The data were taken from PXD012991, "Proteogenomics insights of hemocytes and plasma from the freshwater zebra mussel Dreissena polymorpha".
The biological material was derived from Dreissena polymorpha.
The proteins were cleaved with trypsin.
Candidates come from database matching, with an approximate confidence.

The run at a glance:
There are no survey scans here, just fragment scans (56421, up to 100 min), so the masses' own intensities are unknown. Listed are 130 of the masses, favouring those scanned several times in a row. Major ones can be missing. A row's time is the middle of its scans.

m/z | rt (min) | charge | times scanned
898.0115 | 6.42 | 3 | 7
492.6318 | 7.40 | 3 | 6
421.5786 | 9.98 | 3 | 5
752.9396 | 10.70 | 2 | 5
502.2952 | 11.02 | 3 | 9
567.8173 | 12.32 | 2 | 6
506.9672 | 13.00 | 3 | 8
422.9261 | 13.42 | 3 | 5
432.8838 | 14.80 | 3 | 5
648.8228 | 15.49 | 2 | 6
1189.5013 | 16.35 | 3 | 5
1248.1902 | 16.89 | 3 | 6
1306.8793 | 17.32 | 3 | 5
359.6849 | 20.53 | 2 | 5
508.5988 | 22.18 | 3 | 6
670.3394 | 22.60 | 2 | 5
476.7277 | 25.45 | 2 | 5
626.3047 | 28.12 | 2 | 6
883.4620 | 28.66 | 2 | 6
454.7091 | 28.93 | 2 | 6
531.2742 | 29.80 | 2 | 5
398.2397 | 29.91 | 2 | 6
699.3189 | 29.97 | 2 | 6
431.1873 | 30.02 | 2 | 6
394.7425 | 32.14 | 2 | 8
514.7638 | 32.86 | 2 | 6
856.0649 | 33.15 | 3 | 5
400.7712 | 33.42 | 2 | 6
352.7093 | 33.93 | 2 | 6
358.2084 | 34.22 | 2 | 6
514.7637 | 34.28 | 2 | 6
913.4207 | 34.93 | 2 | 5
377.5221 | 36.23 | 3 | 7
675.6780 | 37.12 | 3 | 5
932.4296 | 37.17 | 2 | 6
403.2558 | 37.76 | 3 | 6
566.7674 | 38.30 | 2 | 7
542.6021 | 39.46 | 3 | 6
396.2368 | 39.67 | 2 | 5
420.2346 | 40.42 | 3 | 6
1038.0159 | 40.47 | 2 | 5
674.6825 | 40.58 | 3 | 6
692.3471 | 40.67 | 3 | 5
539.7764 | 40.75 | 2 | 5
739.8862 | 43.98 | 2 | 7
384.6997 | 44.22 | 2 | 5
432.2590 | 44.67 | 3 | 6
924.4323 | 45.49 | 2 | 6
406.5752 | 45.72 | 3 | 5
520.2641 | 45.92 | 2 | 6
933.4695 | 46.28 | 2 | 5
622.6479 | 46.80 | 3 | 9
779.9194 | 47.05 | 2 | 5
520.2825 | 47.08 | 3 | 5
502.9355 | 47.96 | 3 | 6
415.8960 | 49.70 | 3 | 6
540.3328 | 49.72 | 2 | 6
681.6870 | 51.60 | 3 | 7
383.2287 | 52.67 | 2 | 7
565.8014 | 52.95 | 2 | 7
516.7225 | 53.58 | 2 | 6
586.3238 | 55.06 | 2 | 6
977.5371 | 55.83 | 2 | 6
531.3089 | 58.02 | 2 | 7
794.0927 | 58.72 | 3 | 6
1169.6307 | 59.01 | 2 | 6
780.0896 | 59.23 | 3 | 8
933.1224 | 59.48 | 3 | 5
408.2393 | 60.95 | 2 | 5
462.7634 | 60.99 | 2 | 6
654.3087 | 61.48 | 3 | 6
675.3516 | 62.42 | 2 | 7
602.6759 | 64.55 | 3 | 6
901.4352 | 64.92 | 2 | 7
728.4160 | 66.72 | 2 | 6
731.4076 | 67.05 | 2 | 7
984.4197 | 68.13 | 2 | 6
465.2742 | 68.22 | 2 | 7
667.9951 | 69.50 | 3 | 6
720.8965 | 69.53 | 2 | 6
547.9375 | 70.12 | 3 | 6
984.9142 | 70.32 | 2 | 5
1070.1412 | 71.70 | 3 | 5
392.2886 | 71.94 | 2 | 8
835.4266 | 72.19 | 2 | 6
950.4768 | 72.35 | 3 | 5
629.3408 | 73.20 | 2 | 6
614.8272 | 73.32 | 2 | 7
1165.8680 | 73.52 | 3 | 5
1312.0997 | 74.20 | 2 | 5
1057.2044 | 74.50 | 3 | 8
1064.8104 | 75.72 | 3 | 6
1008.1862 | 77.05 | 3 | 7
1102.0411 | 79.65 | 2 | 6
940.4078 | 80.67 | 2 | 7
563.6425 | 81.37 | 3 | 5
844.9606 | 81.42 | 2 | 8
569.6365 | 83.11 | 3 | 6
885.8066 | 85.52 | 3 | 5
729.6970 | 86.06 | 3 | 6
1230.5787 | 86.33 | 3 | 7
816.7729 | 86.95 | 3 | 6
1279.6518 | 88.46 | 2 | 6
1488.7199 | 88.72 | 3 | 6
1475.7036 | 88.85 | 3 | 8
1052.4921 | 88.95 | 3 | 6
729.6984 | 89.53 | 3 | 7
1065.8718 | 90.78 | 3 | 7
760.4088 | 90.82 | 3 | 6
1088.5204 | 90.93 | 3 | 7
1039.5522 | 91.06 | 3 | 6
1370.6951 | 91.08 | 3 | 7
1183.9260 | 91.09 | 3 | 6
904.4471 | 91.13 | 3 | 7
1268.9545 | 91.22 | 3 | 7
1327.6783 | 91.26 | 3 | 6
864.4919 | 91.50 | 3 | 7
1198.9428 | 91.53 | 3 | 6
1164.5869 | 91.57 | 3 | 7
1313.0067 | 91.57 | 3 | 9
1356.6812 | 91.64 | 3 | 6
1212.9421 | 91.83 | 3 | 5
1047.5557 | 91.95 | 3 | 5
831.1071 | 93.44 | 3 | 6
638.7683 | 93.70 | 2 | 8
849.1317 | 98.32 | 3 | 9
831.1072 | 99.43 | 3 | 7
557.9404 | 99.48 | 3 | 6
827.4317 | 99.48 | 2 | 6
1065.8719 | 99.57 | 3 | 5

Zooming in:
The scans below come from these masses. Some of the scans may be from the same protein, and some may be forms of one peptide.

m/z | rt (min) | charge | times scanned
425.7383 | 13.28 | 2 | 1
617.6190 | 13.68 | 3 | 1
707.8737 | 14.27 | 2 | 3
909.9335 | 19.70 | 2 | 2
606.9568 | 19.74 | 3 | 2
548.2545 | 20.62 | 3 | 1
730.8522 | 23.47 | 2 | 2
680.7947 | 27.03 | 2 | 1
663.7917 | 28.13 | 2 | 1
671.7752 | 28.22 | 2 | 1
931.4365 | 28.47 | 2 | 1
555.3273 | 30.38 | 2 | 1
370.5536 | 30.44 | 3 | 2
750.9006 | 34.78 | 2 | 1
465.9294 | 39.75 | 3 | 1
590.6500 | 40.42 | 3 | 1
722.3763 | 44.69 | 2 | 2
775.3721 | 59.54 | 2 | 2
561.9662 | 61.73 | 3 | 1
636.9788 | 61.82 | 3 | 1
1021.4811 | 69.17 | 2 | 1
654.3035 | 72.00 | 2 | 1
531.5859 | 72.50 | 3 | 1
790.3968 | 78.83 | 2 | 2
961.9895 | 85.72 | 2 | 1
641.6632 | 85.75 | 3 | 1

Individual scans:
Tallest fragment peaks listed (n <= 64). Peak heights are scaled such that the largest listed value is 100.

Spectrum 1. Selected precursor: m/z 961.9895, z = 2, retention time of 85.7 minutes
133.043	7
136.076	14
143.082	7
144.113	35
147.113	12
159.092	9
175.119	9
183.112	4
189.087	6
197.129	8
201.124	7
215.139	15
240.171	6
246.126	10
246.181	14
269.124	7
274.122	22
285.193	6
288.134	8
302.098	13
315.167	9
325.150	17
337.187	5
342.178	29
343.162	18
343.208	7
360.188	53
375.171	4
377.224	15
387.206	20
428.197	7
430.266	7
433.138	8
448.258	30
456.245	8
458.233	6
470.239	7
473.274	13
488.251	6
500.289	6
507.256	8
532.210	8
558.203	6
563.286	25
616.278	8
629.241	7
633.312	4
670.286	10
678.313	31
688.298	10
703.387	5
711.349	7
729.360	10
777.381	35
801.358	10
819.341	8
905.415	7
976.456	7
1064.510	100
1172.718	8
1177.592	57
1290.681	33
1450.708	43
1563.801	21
Proposed sequence: TSK(+43.01)LC(+57.02)LITWVDDAMVK (good, 90%)
From: ADF-H domain-containing protein (DPMN_051335, A0A9D4CIT1)
Identified fragments:
- 133.04: immonium C(cam)
- 147.11: y1
- 159.09: immonium W
- 189.09: b2
- 197.13: internal IT-H2O
- 215.14: internal IT
- 246.13: internal LC(+57.02)-CO
- 246.18: y2
- 274.12: internal LC(+57.02)
- 285.19: internal K(+43.01)L
- 288.13: internal TW
- 302.10: internal DDA
- 342.18: b3-H2O
- 343.16: b3-NH3
- 360.19: b3
- 377.22: y3
- 387.21: internal LC(+57.02)L
- 433.14: internal DDAM
- 448.26: y4
- 456.25: b4-NH3
- 473.27: b4
- 488.25: internal C(+57.02)LIT
- 500.29: internal LC(+57.02)LI
- 563.29: y5
- 616.28: b5-NH3
- 678.31: y6
- 729.36: b6-NH3
- 777.38: y7
- 1064.51: y9
- 1177.59: y10
- 1290.68: y11
- 1450.71: y12
- 1563.80: y13

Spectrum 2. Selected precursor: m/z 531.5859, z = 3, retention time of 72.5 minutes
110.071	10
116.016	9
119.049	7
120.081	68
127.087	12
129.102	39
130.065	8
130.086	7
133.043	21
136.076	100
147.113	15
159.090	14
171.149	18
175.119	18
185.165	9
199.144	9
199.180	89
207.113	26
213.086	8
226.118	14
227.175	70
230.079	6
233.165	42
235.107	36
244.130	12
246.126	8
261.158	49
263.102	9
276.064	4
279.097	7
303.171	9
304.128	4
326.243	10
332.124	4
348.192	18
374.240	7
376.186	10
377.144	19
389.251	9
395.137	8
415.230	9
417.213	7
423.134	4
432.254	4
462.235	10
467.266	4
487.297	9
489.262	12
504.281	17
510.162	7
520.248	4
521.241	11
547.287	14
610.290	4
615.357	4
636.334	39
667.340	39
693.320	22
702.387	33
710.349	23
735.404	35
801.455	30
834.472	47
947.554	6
Proposed sequence: YALFDC(+57.02)IYDK(+43.01)NK (good, 90%)
From: ADF-H domain-containing protein (DPMN_051335, A0A9D4CIT1)
Identified fragments:
- 120.08: immonium F
- 129.10: y1-H2O
- 130.09: y1-NH3
- 133.04: immonium C(cam)
- 136.08: immonium Y
- 147.11: y1
- 207.11: a2
- 235.11: b2
- 244.13: y2-NH3
- 261.16: y2
- 348.19: b3
- 376.19: internal LFD
- 415.23: y3-NH3
- 423.13: internal FDC(+57.02)
- 432.25: y3
- 547.29: y4
- 610.29: b5
- 693.32: y5-NH3
- 710.35: y5

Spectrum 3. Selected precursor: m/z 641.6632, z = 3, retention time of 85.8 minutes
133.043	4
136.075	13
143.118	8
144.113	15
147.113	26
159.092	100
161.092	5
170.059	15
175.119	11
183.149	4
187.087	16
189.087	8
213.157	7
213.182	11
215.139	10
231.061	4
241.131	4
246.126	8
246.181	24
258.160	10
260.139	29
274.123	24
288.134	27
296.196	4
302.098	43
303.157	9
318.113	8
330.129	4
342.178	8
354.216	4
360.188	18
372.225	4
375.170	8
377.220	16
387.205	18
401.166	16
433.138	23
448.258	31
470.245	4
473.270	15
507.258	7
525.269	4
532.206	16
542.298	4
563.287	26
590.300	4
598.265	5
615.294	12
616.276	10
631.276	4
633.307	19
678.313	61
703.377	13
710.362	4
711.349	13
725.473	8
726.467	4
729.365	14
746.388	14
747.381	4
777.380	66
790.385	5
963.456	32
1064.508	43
The same neutral mass as scan 1, in a different charge state and at about the same time. Recurring here: scan 1's y1, y2, y3, y4, y5, y6, y7 and y9.
Proposed sequence: TSK(+43.01)LC(+57.02)LITWVDDAMVK (good, 90%)
From: ADF-H domain-containing protein (DPMN_051335, A0A9D4CIT1)
Identified fragments:
- 133.04: immonium C(cam)
- 147.11: y1
- 159.09: immonium W
- 161.09: a2
- 189.09: b2
- 215.14: internal IT
- 231.06: internal DD
- 246.13: internal LC(+57.02)-CO
- 246.18: y2
- 260.14: internal TW-CO
- 274.12: internal LC(+57.02)
- 288.13: internal TW
- 302.10: internal DDA
- 318.11: internal DAM
- 330.13: internal VDD
- 342.18: b3-H2O
- 354.22: internal SK(+43.01)L-H2O
- 360.19: b3
- 372.23: internal SK(+43.01)L
- 377.22: y3
- 387.21: internal LC(+57.02)L
- 401.17: internal VDDA
- 433.14: internal DDAM
- 448.26: y4
- 473.27: b4
- 563.29: y5
- 615.29: b5-H2O
- 616.28: b5-NH3
- 633.31: b5
- 678.31: y6
- 729.37: b6-NH3
- 746.39: b6
- 777.38: y7
- 963.46: y8
- 1064.51: y9

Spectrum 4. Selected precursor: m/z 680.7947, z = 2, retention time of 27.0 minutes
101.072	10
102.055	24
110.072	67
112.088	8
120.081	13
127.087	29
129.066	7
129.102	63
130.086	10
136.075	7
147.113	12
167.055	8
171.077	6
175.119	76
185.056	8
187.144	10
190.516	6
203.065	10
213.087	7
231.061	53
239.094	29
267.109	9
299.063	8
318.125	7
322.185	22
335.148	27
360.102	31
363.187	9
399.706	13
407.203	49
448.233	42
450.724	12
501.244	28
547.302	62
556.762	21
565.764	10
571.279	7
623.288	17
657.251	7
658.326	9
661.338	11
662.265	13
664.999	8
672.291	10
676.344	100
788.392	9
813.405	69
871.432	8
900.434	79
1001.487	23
Proposed sequence: DDETSHEVLC(+57.02)R (firm, 99%)
From: ADF-H domain-containing protein (DPMN_051335, A0A9D4CIT1)
Identified fragments:
- 102.06: immonium E
- 110.07: immonium H
- 112.09: immonium R-NH3
- 175.12: y1
- 203.07: a2
- 231.06: b2
- 267.11: internal HE
- 318.13: y2-NH3
- 335.15: y2
- 360.10: b3
- 407.20: y6^2
- 448.23: y3
- 450.72: y7^2
- 501.24: y8^2
- 547.30: y4
- 556.76: y9-H2O^2
- 565.76: y9^2
- 623.29: y10^2
- 658.33: y5-H2O
- 672.29: prec-NH3^2
- 676.34: y5
- 813.41: y6
- 900.43: y7
- 1001.49: y8

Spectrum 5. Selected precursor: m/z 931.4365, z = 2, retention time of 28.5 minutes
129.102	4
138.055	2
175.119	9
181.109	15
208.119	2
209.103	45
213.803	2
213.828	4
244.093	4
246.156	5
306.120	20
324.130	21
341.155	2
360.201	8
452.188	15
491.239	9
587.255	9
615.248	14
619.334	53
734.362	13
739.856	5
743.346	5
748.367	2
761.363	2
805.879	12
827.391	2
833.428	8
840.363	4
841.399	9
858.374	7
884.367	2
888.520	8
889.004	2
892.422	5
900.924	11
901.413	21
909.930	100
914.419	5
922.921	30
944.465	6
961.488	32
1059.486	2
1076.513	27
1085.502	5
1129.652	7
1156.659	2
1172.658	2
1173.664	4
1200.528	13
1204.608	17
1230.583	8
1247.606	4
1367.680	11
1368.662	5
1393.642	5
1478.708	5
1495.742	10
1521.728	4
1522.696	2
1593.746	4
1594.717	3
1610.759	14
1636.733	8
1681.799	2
Proposed sequence: none found

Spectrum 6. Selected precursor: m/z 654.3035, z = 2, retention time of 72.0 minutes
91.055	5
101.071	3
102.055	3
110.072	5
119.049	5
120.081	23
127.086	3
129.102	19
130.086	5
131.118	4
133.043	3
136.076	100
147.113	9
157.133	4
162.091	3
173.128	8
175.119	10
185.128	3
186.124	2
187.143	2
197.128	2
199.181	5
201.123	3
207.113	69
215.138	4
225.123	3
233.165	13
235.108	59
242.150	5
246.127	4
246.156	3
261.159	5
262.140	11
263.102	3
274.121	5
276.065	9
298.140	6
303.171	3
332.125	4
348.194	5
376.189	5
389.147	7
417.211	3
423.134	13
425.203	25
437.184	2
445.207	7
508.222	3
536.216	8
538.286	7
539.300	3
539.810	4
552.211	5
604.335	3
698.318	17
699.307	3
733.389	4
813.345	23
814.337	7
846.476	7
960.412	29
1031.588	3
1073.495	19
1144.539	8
Relative to scan 2, this peptide measures about 285.14 Da lighter. Shared peaks include scan 2's b2, b3 and y1. Shifted by that mass: scan 2's y4 to 262.14 (y2 here), y5 to 425.20 (y3 here).
Proposed sequence: YALFDC(+57.02)IYDK (firm, 99%)
From: ADF-H domain-containing protein (DPMN_051335, A0A9D4CIT1)
Identified fragments:
- 120.08: immonium F
- 129.10: y1-H2O
- 130.09: y1-NH3
- 133.04: immonium C(cam)
- 136.08: immonium Y
- 147.11: y1
- 157.13: internal AL-CO
- 185.13: internal AL
- 207.11: a2
- 233.17: internal LF-CO
- 235.11: b2
- 246.13: internal C(+57.02)I-CO
- 261.16: internal LF
- 262.14: y2
- 263.10: internal FD
- 274.12: internal C(+57.02)I
- 276.07: internal DC(+57.02)
- 348.19: b3
- 376.19: internal LFD
- 389.15: internal DC(+57.02)I
- 423.13: internal FDC(+57.02)
- 425.20: y3
- 437.18: internal C(+57.02)IY
- 536.22: internal LFDC(+57.02)
- 538.29: y4
- 552.21: internal DC(+57.02)IY
- 698.32: y5
- 813.35: y6
- 960.41: y7
- 1073.50: y8
- 1144.54: y9

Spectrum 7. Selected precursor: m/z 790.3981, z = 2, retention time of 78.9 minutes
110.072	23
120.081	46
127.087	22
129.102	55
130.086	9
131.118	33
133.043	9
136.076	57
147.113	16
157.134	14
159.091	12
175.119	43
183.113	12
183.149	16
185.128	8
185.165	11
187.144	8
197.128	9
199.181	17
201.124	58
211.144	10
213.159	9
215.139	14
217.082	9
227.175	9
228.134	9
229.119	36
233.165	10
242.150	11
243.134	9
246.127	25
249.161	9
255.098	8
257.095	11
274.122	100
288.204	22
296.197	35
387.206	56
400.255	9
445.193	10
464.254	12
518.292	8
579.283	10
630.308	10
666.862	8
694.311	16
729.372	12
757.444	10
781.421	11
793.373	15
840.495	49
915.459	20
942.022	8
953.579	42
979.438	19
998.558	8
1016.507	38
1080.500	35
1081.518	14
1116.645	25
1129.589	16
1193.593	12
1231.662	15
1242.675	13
Proposed sequence: LC(+57.02)LITWVDDAM(+15.99)VK (firm, 99%)
From: ADF-H domain-containing protein (DPMN_051335, A0A9D4CIT1)
Identified fragments:
- 129.10: y1-H2O
- 130.09: y1-NH3
- 133.04: immonium C(cam)
- 147.11: y1
- 159.09: immonium W
- 246.13: a2
- 274.12: b2
- 387.21: b3
- 400.26: y4-CH4SO
- 464.25: y4
- 579.28: y5
- 630.31: y6-CH4SO
- 694.31: y6
- 793.37: y7
- 915.46: y8-CH4SO
- 979.44: y8
- 1016.51: y9-CH4SO
- 1080.50: y9
- 1129.59: y10-CH4SO
- 1193.59: y10
- 1242.68: y11-CH4SO

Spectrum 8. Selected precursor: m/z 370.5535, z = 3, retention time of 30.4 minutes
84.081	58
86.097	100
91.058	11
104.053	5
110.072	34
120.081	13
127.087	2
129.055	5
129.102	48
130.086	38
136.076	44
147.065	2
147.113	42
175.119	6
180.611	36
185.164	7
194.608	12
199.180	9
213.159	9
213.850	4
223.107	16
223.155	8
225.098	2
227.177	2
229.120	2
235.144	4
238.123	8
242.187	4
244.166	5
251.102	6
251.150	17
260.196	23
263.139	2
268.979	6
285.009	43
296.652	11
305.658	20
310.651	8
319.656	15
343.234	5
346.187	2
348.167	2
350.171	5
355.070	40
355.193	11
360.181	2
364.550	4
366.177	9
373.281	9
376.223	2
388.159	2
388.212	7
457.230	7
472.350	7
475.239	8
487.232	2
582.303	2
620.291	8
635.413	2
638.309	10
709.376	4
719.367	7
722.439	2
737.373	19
Proposed sequence: HLHSYVILK (firm, 99%)
From: ADF-H domain-containing protein (DPMN_051335, A0A9D4CIT1)
Identified fragments:
- 84.08: immonium K-NH3
- 86.10: immonium L/I
- 110.07: immonium H
- 129.10: y1-H2O
- 130.09: y1-NH3
- 136.08: immonium Y
- 147.11: y1
- 185.16: internal VI-CO
- 194.61: b3^2
- 199.18: internal IL-CO
- 213.16: internal VI
- 223.11: internal SY-CO
- 223.16: a2
- 225.10: internal HS
- 227.18: internal IL
- 229.12: b4-H2O^2
- 235.14: internal YV-CO
- 238.12: b4^2
- 242.19: y2-H2O
- 251.10: internal SY
- 251.15: b2
- 260.20: y2
- 263.14: internal YV
- 310.65: b5-H2O^2
- 319.66: b5^2
- 350.17: internal SYV
- 360.18: b6-H2O^2
- 364.55: prec-H2O^3
- 373.28: y3
- 376.22: internal YVI
- 388.16: internal HSY
- 388.21: b3
- 457.23: b4-H2O
- 472.35: y4
- 475.24: b4
- 487.23: internal HSYV
- 620.29: b5-H2O
- 635.41: y5
- 638.31: b5
- 709.38: a6
- 719.37: b6-H2O
- 722.44: y6
- 737.37: b6

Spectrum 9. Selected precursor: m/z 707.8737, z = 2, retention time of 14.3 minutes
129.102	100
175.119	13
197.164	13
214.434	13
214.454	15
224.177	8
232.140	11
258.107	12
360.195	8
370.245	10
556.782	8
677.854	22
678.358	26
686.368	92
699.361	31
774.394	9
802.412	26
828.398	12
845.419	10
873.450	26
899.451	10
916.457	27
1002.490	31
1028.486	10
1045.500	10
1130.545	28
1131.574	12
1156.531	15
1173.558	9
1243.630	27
Proposed sequence: KLQEAAENK(+43.01)QGR (fair, 80%)
From: ADF-H domain-containing protein (DPMN_051335, A0A9D4CIT1), if the peptide is right
Identified fragments:
- 175.12: y1
- 224.18: b2-H2O
- 232.14: y2
- 360.20: y3
- 370.25: b3
- 699.36: prec-NH3^2
- 774.39: y6
- 828.40: y7-NH3
- 845.42: y7
- 916.46: y8
- 1028.49: y9-NH3
- 1045.50: y9
- 1156.53: y10-NH3
- 1173.56: y10

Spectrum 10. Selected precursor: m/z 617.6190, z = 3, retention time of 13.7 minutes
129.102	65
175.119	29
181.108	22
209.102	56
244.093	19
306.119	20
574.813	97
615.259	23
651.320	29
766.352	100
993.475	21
Proposed sequence: HADQYKDQVDKM(+31.99)NAR (speculative, 35%)
From: Myosin motor domain-containing protein (DPMN_026642, A0A9D4RDQ0), if the peptide is right
Identified fragments:
- 175.12: y1
- 181.11: a2
- 209.10: b2
- 244.09: internal DQ
- 306.12: b3-H2O
- 615.26: b5
- 651.32: y5
- 766.35: y6
- 993.48: y8

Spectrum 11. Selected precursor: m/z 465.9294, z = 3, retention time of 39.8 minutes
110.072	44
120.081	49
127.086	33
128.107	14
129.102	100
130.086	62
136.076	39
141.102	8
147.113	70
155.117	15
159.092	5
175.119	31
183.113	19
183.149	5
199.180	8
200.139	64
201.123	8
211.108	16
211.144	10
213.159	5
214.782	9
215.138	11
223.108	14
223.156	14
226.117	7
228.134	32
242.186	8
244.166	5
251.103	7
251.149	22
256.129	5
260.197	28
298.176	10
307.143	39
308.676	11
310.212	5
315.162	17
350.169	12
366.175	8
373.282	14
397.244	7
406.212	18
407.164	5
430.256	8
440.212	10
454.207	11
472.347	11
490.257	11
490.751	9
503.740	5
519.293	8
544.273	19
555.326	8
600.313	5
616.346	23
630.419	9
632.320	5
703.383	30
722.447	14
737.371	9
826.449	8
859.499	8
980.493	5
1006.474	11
Compared with scan 8, the neutral mass is about 286.13 Da heavier. Recurring here: scan 8's y1, y2, y3, y4 and y6.
Proposed sequence: DK(+43.01)HLHSYVILK (good, 90%)
From: ADF-H domain-containing protein (DPMN_051335, A0A9D4CIT1)
Identified fragments:
- 110.07: immonium H
- 129.10: y1-H2O
- 130.09: y1-NH3
- 136.08: immonium Y
- 147.11: y1
- 242.19: y2-H2O
- 260.20: y2
- 350.17: internal SYV
- 373.28: y3
- 407.16: b3-NH3
- 430.26: y7^2
- 454.21: b7-NH3^2
- 472.35: y4
- 503.74: b8-NH3^2
- 555.33: y9^2
- 722.45: y6
- 859.50: y7
- 1006.47: b8-NH3

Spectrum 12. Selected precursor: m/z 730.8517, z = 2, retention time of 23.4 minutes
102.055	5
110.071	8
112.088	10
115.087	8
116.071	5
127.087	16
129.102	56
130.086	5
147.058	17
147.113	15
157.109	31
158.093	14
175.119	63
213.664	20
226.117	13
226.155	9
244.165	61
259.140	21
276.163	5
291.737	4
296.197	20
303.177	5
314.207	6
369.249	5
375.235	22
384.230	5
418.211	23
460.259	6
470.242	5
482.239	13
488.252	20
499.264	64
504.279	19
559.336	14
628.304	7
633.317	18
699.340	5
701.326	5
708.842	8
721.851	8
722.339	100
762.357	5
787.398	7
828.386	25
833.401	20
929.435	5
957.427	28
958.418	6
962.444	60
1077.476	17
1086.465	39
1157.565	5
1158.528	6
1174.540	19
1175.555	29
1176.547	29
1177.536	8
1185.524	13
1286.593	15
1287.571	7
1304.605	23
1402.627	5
Proposed sequence: RQVDEAEEEVTR (firm, 99%)
From: Myosin motor domain-containing protein (DPMN_026642, A0A9D4RDQ0)
Identified fragments:
- 102.06: immonium E
- 112.09: immonium R-NH3
- 157.11: y1-H2O
- 158.09: y1-NH3
- 175.12: y1
- 259.14: y2-NH3
- 276.16: y2
- 375.24: y3
- 384.23: b3
- 482.24: b4-NH3
- 499.26: b4
- 504.28: y4
- 628.30: b5
- 633.32: y5
- 699.34: b6
- 721.85: prec-H2O^2
- 722.34: prec-NH3^2
- 762.36: y6
- 828.39: b7
- 833.40: y7
- 929.44: a8
- 957.43: b8
- 962.44: y8
- 1077.48: y9
- 1086.47: b9
- 1158.53: y10-H2O
- 1176.55: y10
- 1185.52: b10
- 1286.59: b11
- 1287.57: y11-NH3
- 1304.61: y11

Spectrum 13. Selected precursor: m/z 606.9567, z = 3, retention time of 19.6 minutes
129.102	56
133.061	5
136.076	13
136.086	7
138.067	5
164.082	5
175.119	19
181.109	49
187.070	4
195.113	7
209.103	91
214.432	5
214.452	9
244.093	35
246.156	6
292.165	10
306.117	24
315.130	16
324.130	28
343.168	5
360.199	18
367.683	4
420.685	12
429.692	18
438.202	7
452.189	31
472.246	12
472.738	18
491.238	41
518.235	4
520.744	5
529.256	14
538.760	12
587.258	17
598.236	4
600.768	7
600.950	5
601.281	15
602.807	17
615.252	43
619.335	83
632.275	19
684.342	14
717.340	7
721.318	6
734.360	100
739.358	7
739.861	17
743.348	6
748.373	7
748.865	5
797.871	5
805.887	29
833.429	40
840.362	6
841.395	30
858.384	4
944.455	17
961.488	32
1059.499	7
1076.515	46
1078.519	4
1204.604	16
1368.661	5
Proposed sequence: HADQYKDQVDKMNAR (firm, 99%)
From: Myosin motor domain-containing protein (DPMN_026642, A0A9D4RDQ0)
Identified fragments:
- 136.08: immonium Y
- 175.12: y1
- 181.11: a2
- 187.07: internal AD
- 209.10: b2
- 244.09: internal DQ
- 246.16: y2
- 292.17: internal YK
- 306.12: b3-H2O
- 315.13: internal ADQ
- 324.13: b3
- 360.20: y3
- 367.68: y6^2
- 420.69: b7-H2O^2
- 429.69: b7^2
- 452.19: b4
- 472.25: y8-H2O^2
- 472.74: y8-NH3^2
- 491.24: y4
- 538.76: y9^2
- 587.26: a5
- 600.77: b10^2
- 600.95: prec-H2O^3
- 601.28: prec-NH3^3
- 602.81: y10^2
- 615.25: b5
- 619.34: y5
- 684.34: y11^2
- 717.34: y6-NH3
- 734.36: y6
- 739.36: y12-H2O^2
- 739.86: y12-NH3^2
- 743.35: b6
- 748.37: y12^2
- 805.89: y13^2
- 833.43: y7
- 840.36: b7-H2O
- 841.40: y14^2
- 944.46: y8-NH3
- 961.49: y8
- 1076.52: y9
- 1204.60: y10

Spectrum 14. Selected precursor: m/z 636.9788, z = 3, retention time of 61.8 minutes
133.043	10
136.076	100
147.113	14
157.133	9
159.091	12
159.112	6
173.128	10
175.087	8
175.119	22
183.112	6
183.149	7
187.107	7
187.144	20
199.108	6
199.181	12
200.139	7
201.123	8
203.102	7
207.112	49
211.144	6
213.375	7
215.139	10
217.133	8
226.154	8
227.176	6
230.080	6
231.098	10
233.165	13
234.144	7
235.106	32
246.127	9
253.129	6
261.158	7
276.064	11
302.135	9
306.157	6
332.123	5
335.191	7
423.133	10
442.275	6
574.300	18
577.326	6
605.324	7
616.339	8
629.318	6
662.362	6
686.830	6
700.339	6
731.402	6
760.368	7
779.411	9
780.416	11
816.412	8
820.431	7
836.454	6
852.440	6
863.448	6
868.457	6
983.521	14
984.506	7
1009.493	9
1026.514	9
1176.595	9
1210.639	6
Against scan 2, the neutral mass is about 316.18 Da heavier. The peaks in common include that scan's b2 and y1. Shifted by that mass: that scan's y2 to 577.33 (y5 here), y4 to 863.45 (y7 here), y5 to 1026.51 (y8 here).
Proposed sequence: YALFDC(+57.02)IYDK(+43.01)NKTSK (fair, 80%) / YALFDC(+57.02)IYDKNK(+43.01)TSK (speculative, 5%)
From: ADF-H domain-containing protein (DPMN_051335, A0A9D4CIT1)
Identified fragments for the leading candidate:
- 133.04: immonium C(cam)
- 136.08: immonium Y
- 147.11: y1
- 159.09: y3-H2O^2
- 207.11: a2
- 234.14: y2
- 235.11: b2
- 335.19: y3
- 423.13: internal FDC(+57.02)
- 577.33: y5
- 731.40: y6-NH3
- 863.45: y7
- 1009.49: y8-NH3
- 1026.51: y8

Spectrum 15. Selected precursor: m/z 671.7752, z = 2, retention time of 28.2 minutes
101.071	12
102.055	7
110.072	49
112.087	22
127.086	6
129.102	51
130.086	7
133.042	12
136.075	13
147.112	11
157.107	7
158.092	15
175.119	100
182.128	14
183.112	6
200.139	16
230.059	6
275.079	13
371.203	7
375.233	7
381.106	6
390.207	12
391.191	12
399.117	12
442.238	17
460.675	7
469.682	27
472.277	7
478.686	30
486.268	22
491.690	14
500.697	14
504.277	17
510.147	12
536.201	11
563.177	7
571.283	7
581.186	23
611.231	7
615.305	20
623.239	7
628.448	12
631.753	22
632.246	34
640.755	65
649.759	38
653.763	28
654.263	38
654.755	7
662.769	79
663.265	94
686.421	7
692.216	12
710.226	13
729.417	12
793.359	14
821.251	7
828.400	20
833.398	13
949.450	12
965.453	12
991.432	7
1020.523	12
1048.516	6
Compared with scan 12, this peptide measures about 118.15 Da lighter. The peaks in common include scan 12's y1, y3, y4 and y7. Shifted by that mass: that scan's b4 to 381.11 (b3 here), b5 to 510.15 (b4 here), b6 to 581.19 (b5 here), b7 to 710.23 (b6 here).
Proposed sequence: QVDEAEEEVTR + a calcium ion in place of two protons (+37.947 Da) (site open) (good, 90%)
From: Myosin motor domain-containing protein (DPMN_026642, A0A9D4RDQ0)
Identified fragments:
- 101.07: a1
- 102.06: immonium E
- 112.09: immonium R-NH3
- 157.11: y1-H2O
- 158.09: y1-NH3
- 175.12: y1
- 200.14: a2
- 375.23: y3
- 381.11: b3
- 486.27: y4-H2O
- 504.28: y4
- 510.15: b4
- 563.18: b5-H2O
- 581.19: b5
- 615.31: y5-H2O
- 662.77: prec-H2O^2
- 663.27: prec-NH3^2
- 692.22: b6-H2O
- 710.23: b6
- 821.25: b7-H2O
- 833.40: y7

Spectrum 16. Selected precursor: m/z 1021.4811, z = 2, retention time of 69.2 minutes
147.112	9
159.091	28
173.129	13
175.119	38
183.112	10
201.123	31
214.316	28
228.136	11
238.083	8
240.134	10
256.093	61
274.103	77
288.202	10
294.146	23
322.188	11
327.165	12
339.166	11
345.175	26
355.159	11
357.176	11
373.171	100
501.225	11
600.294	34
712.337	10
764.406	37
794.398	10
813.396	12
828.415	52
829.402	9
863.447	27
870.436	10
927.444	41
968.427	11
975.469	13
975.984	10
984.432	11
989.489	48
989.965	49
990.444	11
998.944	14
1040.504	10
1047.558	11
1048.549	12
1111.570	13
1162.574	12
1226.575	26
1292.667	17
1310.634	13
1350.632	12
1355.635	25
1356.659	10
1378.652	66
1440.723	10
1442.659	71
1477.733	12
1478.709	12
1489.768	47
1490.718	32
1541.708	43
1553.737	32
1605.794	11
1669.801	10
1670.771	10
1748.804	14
Proposed sequence: (+42.01)-SSGVQVSEDAINTFRDM(+15.99)K (firm, 99%)
From: ADF-H domain-containing protein (DPMN_051335, A0A9D4CIT1)
Identified fragments:
- 147.11: y1
- 228.14: internal VQ
- 256.09: b3-H2O
- 274.10: b3
- 294.15: y2
- 345.18: a4
- 355.16: b4-H2O
- 373.17: b4
- 501.23: b5
- 600.29: b6
- 712.34: y5
- 813.40: y6
- 927.44: y7
- 984.43: b10-H2O
- 1040.50: y8
- 1047.56: y9-CH4SO
- 1111.57: y9
- 1226.58: y10
- 1355.64: y11
- 1378.65: y12-CH4SO
- 1442.66: y12
- 1477.73: y13-CH4SO
- 1541.71: y13
- 1669.80: y14
- 1748.80: b16

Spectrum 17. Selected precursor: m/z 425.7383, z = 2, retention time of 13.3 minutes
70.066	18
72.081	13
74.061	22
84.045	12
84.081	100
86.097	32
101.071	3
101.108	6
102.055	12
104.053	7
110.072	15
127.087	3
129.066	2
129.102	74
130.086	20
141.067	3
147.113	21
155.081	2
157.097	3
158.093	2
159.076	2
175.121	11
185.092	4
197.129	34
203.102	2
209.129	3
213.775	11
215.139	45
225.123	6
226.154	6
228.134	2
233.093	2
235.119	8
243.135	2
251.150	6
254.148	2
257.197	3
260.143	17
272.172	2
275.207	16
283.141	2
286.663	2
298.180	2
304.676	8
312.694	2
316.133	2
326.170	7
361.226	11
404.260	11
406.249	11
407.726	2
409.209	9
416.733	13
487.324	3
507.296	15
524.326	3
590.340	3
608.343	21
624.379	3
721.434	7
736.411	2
Proposed sequence: ELTTMKK (firm, 99%)
From: Myosin motor domain-containing protein (DPMN_026642, A0A9D4RDQ0)
Identified fragments:
- 74.06: immonium T
- 84.05: immonium E-H2O
- 84.08: immonium K-NH3
- 86.10: immonium L/I
- 101.11: immonium K
- 102.06: a1
- 104.05: immonium M
- 129.10: y1-H2O
- 130.09: y1-NH3
- 147.11: y1
- 215.14: a2
- 225.12: b2-H2O
- 243.14: b2
- 254.15: y4^2
- 257.20: y2-H2O
- 275.21: y2
- 304.68: y5^2
- 326.17: b3-H2O
- 406.25: y3
- 416.73: prec-H2O^2
- 507.30: y4
- 590.34: y5-H2O
- 608.34: y5
- 721.43: y6

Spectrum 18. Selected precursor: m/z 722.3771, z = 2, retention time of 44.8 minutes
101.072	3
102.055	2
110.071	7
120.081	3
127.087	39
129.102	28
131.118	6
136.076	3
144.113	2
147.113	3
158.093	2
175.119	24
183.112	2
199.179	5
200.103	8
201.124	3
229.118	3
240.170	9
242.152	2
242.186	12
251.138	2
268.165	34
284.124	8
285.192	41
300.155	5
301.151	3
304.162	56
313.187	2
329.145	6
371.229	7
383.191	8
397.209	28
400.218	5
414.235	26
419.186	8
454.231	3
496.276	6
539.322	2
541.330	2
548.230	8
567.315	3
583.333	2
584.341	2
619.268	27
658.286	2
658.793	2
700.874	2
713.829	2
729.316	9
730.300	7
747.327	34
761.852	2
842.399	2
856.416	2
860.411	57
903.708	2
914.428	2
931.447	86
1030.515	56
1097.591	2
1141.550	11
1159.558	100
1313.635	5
Proposed sequence: LK(+43.01)EVALQAEDER (good, 90%)
From: Myosin motor domain-containing protein (DPMN_026642, A0A9D4RDQ0)
Identified fragments:
- 101.07: immonium Q
- 102.06: immonium E
- 158.09: y1-NH3
- 175.12: y1
- 200.10: internal QA
- 201.12: internal EV-CO
- 229.12: internal EV
- 242.15: internal LQ
- 268.17: b2-NH3
- 285.19: b2
- 300.16: internal EVA
- 301.15: internal K(+43.01)E
- 304.16: y2
- 313.19: internal ALQ
- 329.15: internal QAE
- 397.21: b3-NH3
- 400.22: internal K(+43.01)EV
- 414.24: b3
- 419.19: y3
- 496.28: b4-NH3
- 548.23: y4
- 567.32: b5-NH3
- 584.34: b5
- 619.27: y5
- 729.32: y6-H2O
- 730.30: y6-NH3
- 747.33: y6
- 842.40: y7-H2O
- 860.41: y7
- 914.43: y8-NH3
- 931.45: y8
- 1030.52: y9
- 1141.55: y10-H2O
- 1159.56: y10
- 1313.64: y11-NH3

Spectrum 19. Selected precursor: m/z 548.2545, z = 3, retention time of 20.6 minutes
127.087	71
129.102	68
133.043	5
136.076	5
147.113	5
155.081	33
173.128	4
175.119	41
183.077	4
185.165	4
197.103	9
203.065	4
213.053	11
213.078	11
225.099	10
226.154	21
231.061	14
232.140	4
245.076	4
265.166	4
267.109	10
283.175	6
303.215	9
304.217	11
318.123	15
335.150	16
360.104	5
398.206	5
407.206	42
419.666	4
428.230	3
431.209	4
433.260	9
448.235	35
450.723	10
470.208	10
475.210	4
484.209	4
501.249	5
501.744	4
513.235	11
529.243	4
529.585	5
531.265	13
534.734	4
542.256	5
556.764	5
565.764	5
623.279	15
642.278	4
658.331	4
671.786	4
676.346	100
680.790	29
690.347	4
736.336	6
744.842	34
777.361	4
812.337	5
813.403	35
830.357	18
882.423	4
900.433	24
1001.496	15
Against scan 4, the neutral mass is about 282.17 Da heavier. The peaks in common include scan 4's y6, y6^2, y7, y7^2, y8, y8^2, y9^2 and y10^2. Moved by the same mass: that scan's b2 to 513.24 (b5 here), b3 to 642.28 (b6 here).
Proposed sequence: GPKDDETSHEVLC(+57.02)R (firm, 99%)
From: ADF-H domain-containing protein (DPMN_051335, A0A9D4CIT1)
Identified fragments:
- 127.09: a2
- 133.04: immonium C(cam)
- 155.08: b2
- 175.12: y1
- 197.10: internal SH-CO
- 203.07: internal DD-CO
- 225.10: internal SH
- 226.15: internal PK
- 231.06: internal DD
- 245.08: internal DE
- 265.17: b3-H2O
- 267.11: internal HE
- 283.18: b3
- 318.12: y2-NH3
- 335.15: y2
- 360.10: internal DDE
- 398.21: b4
- 407.21: y6^2
- 431.21: y3-NH3
- 448.24: y3
- 450.72: y7^2
- 475.21: b9-H2O^2
- 484.21: b9^2
- 501.25: y8^2
- 513.24: b5
- 542.26: prec-H2O^3
- 556.76: y9-H2O^2
- 565.76: y9^2
- 623.28: y10^2
- 642.28: b6
- 658.33: y5-H2O
- 671.79: y11-H2O^2
- 676.35: y5
- 680.79: y11^2
- 736.34: y12-NH3^2
- 744.84: y12^2
- 812.34: b8-H2O
- 813.40: y6
- 830.36: b8
- 882.42: y7-H2O
- 900.43: y7
- 1001.50: y8

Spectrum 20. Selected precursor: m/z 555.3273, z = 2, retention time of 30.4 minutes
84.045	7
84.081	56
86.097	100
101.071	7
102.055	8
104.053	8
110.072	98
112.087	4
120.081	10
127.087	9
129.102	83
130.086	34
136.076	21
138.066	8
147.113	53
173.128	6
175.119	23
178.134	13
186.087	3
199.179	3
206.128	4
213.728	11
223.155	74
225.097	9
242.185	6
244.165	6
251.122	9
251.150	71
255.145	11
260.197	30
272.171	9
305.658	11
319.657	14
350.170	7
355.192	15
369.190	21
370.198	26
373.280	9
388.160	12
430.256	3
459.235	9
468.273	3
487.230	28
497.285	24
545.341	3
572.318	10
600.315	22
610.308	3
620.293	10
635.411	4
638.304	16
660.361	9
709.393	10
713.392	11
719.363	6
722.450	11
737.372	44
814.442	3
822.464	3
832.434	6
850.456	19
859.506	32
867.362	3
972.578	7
The same neutral mass as scan 8, in a different charge state and at about the same time. The peaks in common include that scan's b5, b5^2, b6, y1, y2, y3, y5 and y6.
Proposed sequence: HLHSYVILK (firm, 99%)
From: ADF-H domain-containing protein (DPMN_051335, A0A9D4CIT1)
Identified fragments:
- 84.08: immonium K-NH3
- 86.10: immonium L/I
- 110.07: immonium H
- 129.10: y1-H2O
- 130.09: y1-NH3
- 136.08: immonium Y
- 147.11: y1
- 223.16: a2
- 225.10: internal HS
- 242.19: y2-H2O
- 251.15: b2
- 260.20: y2
- 319.66: b5^2
- 350.17: internal SYV
- 369.19: b6^2
- 370.20: b3-H2O
- 373.28: y3
- 388.16: internal HSY
- 430.26: y7^2
- 487.23: internal HSYV
- 610.31: a5
- 620.29: b5-H2O
- 635.41: y5
- 638.30: b5
- 719.36: b6-H2O
- 722.45: y6
- 737.37: b6
- 822.46: a7
- 850.46: b7
- 859.51: y7
- 972.58: y8

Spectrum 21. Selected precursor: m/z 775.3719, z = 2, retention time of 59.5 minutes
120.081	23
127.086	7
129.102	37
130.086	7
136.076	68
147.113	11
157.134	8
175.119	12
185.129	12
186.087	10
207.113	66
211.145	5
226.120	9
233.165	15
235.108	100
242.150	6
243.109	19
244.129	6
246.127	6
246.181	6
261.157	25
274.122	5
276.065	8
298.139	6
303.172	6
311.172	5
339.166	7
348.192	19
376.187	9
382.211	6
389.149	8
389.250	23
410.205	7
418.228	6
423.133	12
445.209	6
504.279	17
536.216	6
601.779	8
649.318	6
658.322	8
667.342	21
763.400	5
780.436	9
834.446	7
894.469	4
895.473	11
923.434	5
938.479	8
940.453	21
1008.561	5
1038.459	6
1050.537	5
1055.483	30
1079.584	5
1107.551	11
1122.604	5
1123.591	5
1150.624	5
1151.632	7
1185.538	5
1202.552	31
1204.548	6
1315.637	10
Against scan 2, the neutral mass is about 43.01 Da lighter. The peaks in common include that scan's b2, b3, y1 and y2. Moved by the same mass: that scan's y3 to 389.25, y4 to 504.28, y5 to 667.34.
Proposed sequence: YALFDC(+57.02)IYDKNK (firm, 99%)
From: ADF-H domain-containing protein (DPMN_051335, A0A9D4CIT1)
Identified fragments:
- 120.08: immonium F
- 129.10: y1-H2O
- 130.09: y1-NH3
- 136.08: immonium Y
- 147.11: y1
- 157.13: internal AL-CO
- 185.13: internal AL
- 207.11: a2
- 235.11: b2
- 244.13: y2-NH3
- 246.13: internal C(+57.02)I-CO
- 261.16: y2
- 274.12: internal C(+57.02)I
- 276.07: internal DC(+57.02)
- 348.19: b3
- 376.19: internal LFD
- 389.15: internal DC(+57.02)I
- 389.25: y3
- 423.13: internal FDC(+57.02)
- 504.28: y4
- 536.22: internal LFDC(+57.02)
- 601.78: y9^2
- 658.32: y10^2
- 667.34: y5
- 763.40: y6-NH3
- 923.43: y7-NH3
- 940.45: y7
- 1038.46: y8-NH3
- 1055.48: y8
- 1202.55: y9
- 1315.64: y10

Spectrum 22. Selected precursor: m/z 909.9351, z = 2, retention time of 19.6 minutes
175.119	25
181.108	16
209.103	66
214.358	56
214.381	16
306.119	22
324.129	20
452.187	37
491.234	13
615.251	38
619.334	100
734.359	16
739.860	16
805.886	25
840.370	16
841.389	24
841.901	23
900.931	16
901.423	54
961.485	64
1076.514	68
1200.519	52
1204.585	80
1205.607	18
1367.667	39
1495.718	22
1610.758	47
Same neutral mass as scan 13, in a different charge state and at about the same time. Recurring here: scan 13's y1, y4, y5, y6, y8, y9, y13^2 and y14^2.
Proposed sequence: HADQYKDQVDKMNAR (firm, 99%)
From: Myosin motor domain-containing protein (DPMN_026642, A0A9D4RDQ0)
Identified fragments:
- 175.12: y1
- 181.11: a2
- 209.10: b2
- 306.12: b3-H2O
- 324.13: b3
- 452.19: b4
- 491.23: y4
- 615.25: b5
- 619.33: y5
- 734.36: y6
- 739.86: y12-NH3^2
- 805.89: y13^2
- 840.37: b7-H2O
- 841.39: y14^2
- 900.93: prec-H2O^2
- 901.42: prec-NH3^2
- 961.49: y8
- 1076.51: y9
- 1200.52: b10
- 1367.67: y11
- 1495.72: y12
- 1610.76: y13

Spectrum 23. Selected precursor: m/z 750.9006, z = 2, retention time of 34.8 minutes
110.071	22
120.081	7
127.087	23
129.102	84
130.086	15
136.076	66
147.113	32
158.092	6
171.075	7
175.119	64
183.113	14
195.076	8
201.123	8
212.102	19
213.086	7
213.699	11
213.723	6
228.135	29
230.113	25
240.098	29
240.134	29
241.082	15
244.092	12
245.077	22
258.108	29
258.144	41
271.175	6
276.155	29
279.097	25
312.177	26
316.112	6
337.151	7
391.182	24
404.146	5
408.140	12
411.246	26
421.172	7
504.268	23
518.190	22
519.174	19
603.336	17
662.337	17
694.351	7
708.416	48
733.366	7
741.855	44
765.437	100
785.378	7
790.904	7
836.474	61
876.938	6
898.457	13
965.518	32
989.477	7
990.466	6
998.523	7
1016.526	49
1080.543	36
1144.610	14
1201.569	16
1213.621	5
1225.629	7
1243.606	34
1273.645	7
Proposed sequence: INEKGDQIVLDEK (firm, 99%)
From: ADF-H domain-containing protein (DPMN_051335, A0A9D4CIT1)
Identified fragments:
- 129.10: y1-H2O
- 130.09: y1-NH3
- 147.11: y1
- 228.14: b2
- 258.14: y2-H2O
- 276.16: y2
- 391.18: y3
- 504.27: y4
- 603.34: y5
- 694.35: y12^2
- 785.38: b7
- 898.46: b8
- 998.52: y9-H2O
- 1016.53: y9
- 1144.61: y10
- 1225.63: b11
- 1273.65: y11
Likely co-fragmented peptide: QEYDEAGPSIVHR, charge 2, m/z 750.86; its peaks: y1 175.12, b2 258.11, y2 312.18, y3 411.25, b3 421.17, y6 708.42, y7 765.44, y8 836.47, y9 965.52, y10 1080.54, y11 1243.61

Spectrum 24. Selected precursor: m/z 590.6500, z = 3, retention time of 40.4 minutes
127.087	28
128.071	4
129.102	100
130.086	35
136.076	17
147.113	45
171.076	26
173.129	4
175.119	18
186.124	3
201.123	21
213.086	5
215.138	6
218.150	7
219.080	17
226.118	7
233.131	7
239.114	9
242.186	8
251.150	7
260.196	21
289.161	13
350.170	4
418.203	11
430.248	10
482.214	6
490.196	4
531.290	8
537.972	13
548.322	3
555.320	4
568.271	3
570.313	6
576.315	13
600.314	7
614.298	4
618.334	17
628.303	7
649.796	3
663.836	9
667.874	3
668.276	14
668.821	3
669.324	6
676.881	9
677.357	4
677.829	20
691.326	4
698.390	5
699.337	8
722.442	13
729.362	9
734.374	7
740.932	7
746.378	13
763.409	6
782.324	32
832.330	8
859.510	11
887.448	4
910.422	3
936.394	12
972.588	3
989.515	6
Compared with scan 11, this peptide measures about 374.16 Da heavier. Recurring here: that scan's y1, y2, y6, y7, y7^2 and y9^2.
Proposed sequence: DMKDK(+43.01)HLHSYVILK (fair, 65%) / (+43.01)-DMKDKHLHSYVILK (speculative, 15%) / DMK(+43.01)DKHLHSYVILK (speculative, 5%)
From: ADF-H domain-containing protein (DPMN_051335, A0A9D4CIT1)
Identified fragments for the leading candidate:
- 129.10: y1-H2O
- 130.09: y1-NH3
- 136.08: immonium Y
- 147.11: y1
- 219.08: a2
- 242.19: y2-H2O
- 260.20: y2
- 350.17: internal SYV
- 430.25: y7^2
- 490.20: b4
- 555.32: y9^2
- 568.27: b9^2
- 649.80: b10^2
- 698.39: y11^2
- 699.34: b11^2
- 722.44: y6
- 859.51: y7
- 972.59: y8

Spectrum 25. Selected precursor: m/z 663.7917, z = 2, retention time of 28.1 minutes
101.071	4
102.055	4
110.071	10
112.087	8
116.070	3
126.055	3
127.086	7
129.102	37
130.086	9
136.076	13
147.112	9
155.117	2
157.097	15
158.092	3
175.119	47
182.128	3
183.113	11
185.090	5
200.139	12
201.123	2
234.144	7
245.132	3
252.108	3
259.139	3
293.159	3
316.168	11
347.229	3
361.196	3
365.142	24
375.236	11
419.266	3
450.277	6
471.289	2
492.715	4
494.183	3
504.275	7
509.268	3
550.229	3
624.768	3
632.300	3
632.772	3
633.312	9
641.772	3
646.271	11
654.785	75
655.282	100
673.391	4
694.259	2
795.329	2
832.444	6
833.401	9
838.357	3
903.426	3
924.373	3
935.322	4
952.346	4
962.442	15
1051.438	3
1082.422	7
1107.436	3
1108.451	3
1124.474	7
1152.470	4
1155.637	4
Against scan 15, the neutral mass is about 15.97 Da lighter. Recurring here: that scan's y1, y3, y4 and y7. Moved by the same mass: that scan's b3 to 365.14, b4 to 494.18, b6 to 694.26.
Proposed sequence: QVDEAEEEVTR + a sodium ion in place of a proton (+21.982 Da) (site open) (good, 90%)
From: Myosin motor domain-containing protein (DPMN_026642, A0A9D4RDQ0)
Identified fragments:
- 101.07: a1
- 102.06: immonium E
- 112.09: immonium R-NH3
- 158.09: y1-NH3
- 175.12: y1
- 183.11: internal VT-H2O
- 200.14: a2
- 201.12: internal VT
- 259.14: y2-NH3
- 365.14: b3
- 375.24: y3
- 494.18: b4
- 504.28: y4
- 550.23: y9^2
- 633.31: y5
- 654.79: prec-H2O^2
- 655.28: prec-NH3^2
- 694.26: b6
- 833.40: y7
- 935.32: b8-NH3
- 952.35: b8
- 962.44: y8
- 1051.44: b9
- 1082.42: y9-NH3
- 1124.47: a10
- 1152.47: b10

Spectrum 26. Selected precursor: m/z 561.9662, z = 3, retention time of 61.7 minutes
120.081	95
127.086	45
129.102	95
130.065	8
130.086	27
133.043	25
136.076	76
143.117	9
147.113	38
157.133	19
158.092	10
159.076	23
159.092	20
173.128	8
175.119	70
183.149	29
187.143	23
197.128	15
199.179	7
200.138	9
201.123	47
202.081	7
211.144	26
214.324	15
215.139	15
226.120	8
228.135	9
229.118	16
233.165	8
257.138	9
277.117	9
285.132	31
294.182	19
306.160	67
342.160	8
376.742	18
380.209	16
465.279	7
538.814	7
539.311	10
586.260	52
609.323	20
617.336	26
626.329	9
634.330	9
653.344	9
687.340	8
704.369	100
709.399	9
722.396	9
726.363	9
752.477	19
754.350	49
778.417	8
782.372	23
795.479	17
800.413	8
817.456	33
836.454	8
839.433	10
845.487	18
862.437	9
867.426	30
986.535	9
Proposed sequence: HLDYGPALISNLQSR (firm, 99%)
From: Uncharacterized protein (DPMN_087769, A0A9D4QWG8)
Identified fragments:
- 136.08: immonium Y
- 158.09: y1-NH3
- 175.12: y1
- 226.12: internal GPA
- 342.16: b6^2
- 586.26: b5
- 617.34: y5
- 687.34: y6-NH3
- 704.37: y6
- 754.35: b7
- 817.46: y7
- 867.43: b8

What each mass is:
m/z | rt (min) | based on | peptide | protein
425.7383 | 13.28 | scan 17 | ELTTMKK | Myosin motor domain-containing protein (A0A9D4RDQ0)
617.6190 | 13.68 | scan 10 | HADQYKDQVDKM(+31.99)NAR (only a guess) | Myosin motor domain-containing protein (A0A9D4RDQ0), if the peptide is right
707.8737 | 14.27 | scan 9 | KLQEAAENK(+43.01)QGR (uncertain) | ADF-H domain-containing protein (A0A9D4CIT1), if the peptide is right
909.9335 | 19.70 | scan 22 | HADQYKDQVDKMNAR | Myosin motor domain-containing protein (A0A9D4RDQ0)
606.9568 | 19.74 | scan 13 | HADQYKDQVDKMNAR | Myosin motor domain-containing protein (A0A9D4RDQ0)
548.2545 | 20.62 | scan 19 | GPKDDETSHEVLC(+57.02)R | ADF-H domain-containing protein (A0A9D4CIT1)
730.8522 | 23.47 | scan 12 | RQVDEAEEEVTR | Myosin motor domain-containing protein (A0A9D4RDQ0)
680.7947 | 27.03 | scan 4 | DDETSHEVLC(+57.02)R | ADF-H domain-containing protein (A0A9D4CIT1)
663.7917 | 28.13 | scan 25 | QVDEAEEEVTR with a sodium ion in place of a proton (+21.982 Da) (unlocalised) | Myosin motor domain-containing protein (A0A9D4RDQ0)
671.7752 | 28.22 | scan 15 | QVDEAEEEVTR and a calcium ion in place of two protons (+37.947 Da), position not fixed by the fragments | Myosin motor domain-containing protein (A0A9D4RDQ0)
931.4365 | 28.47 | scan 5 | no label | -
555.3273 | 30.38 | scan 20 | HLHSYVILK | ADF-H domain-containing protein (A0A9D4CIT1)
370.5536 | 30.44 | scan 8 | HLHSYVILK | ADF-H domain-containing protein (A0A9D4CIT1)
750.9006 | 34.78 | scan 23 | INEKGDQIVLDEK | ADF-H domain-containing protein (A0A9D4CIT1)
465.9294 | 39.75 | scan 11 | DK(+43.01)HLHSYVILK | ADF-H domain-containing protein (A0A9D4CIT1)
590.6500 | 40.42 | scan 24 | DMKDK(+43.01)HLHSYVILK (site uncertain) | ADF-H domain-containing protein (A0A9D4CIT1)
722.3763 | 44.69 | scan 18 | LK(+43.01)EVALQAEDER | Myosin motor domain-containing protein (A0A9D4RDQ0)
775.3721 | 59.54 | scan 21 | YALFDC(+57.02)IYDKNK | ADF-H domain-containing protein (A0A9D4CIT1)
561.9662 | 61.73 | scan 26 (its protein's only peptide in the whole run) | HLDYGPALISNLQSR | Uncharacterized protein (A0A9D4QWG8) (rests on one peptide)
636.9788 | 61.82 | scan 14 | YALFDC(+57.02)IYDK(+43.01)NKTSK (site uncertain) | ADF-H domain-containing protein (A0A9D4CIT1)
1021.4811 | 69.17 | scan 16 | (+42.01)-SSGVQVSEDAINTFRDM(+15.99)K | ADF-H domain-containing protein (A0A9D4CIT1)
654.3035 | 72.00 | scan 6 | YALFDC(+57.02)IYDK | ADF-H domain-containing protein (A0A9D4CIT1)
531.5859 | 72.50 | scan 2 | YALFDC(+57.02)IYDK(+43.01)NK | ADF-H domain-containing protein (A0A9D4CIT1)
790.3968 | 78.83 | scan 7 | LC(+57.02)LITWVDDAM(+15.99)VK | ADF-H domain-containing protein (A0A9D4CIT1)
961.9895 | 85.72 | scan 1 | TSK(+43.01)LC(+57.02)LITWVDDAMVK | ADF-H domain-containing protein (A0A9D4CIT1)
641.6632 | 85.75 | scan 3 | TSK(+43.01)LC(+57.02)LITWVDDAMVK | ADF-H domain-containing protein (A0A9D4CIT1)

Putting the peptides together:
- Scans 1, 2, 3, 4, 6, 7, 8, 11, 14, 16, 19, 20, 21, 23 and 24: 12 peptides of ADF-H domain-containing protein (DPMN_051335, A0A9D4CIT1). These scans cover residues 2-57 and 70-97 of its 144 residues. Scan 9 may belong here too.
- Scans 12, 13, 15, 17, 18, 22 and 25: 5 peptides of Myosin motor domain-containing protein (DPMN_026642, A0A9D4RDQ0). These scans cover residues 1744-1755, 1757-1771, 1777-1788 and 1813-1819 of its 1856 residues. Scan 10 may belong here too.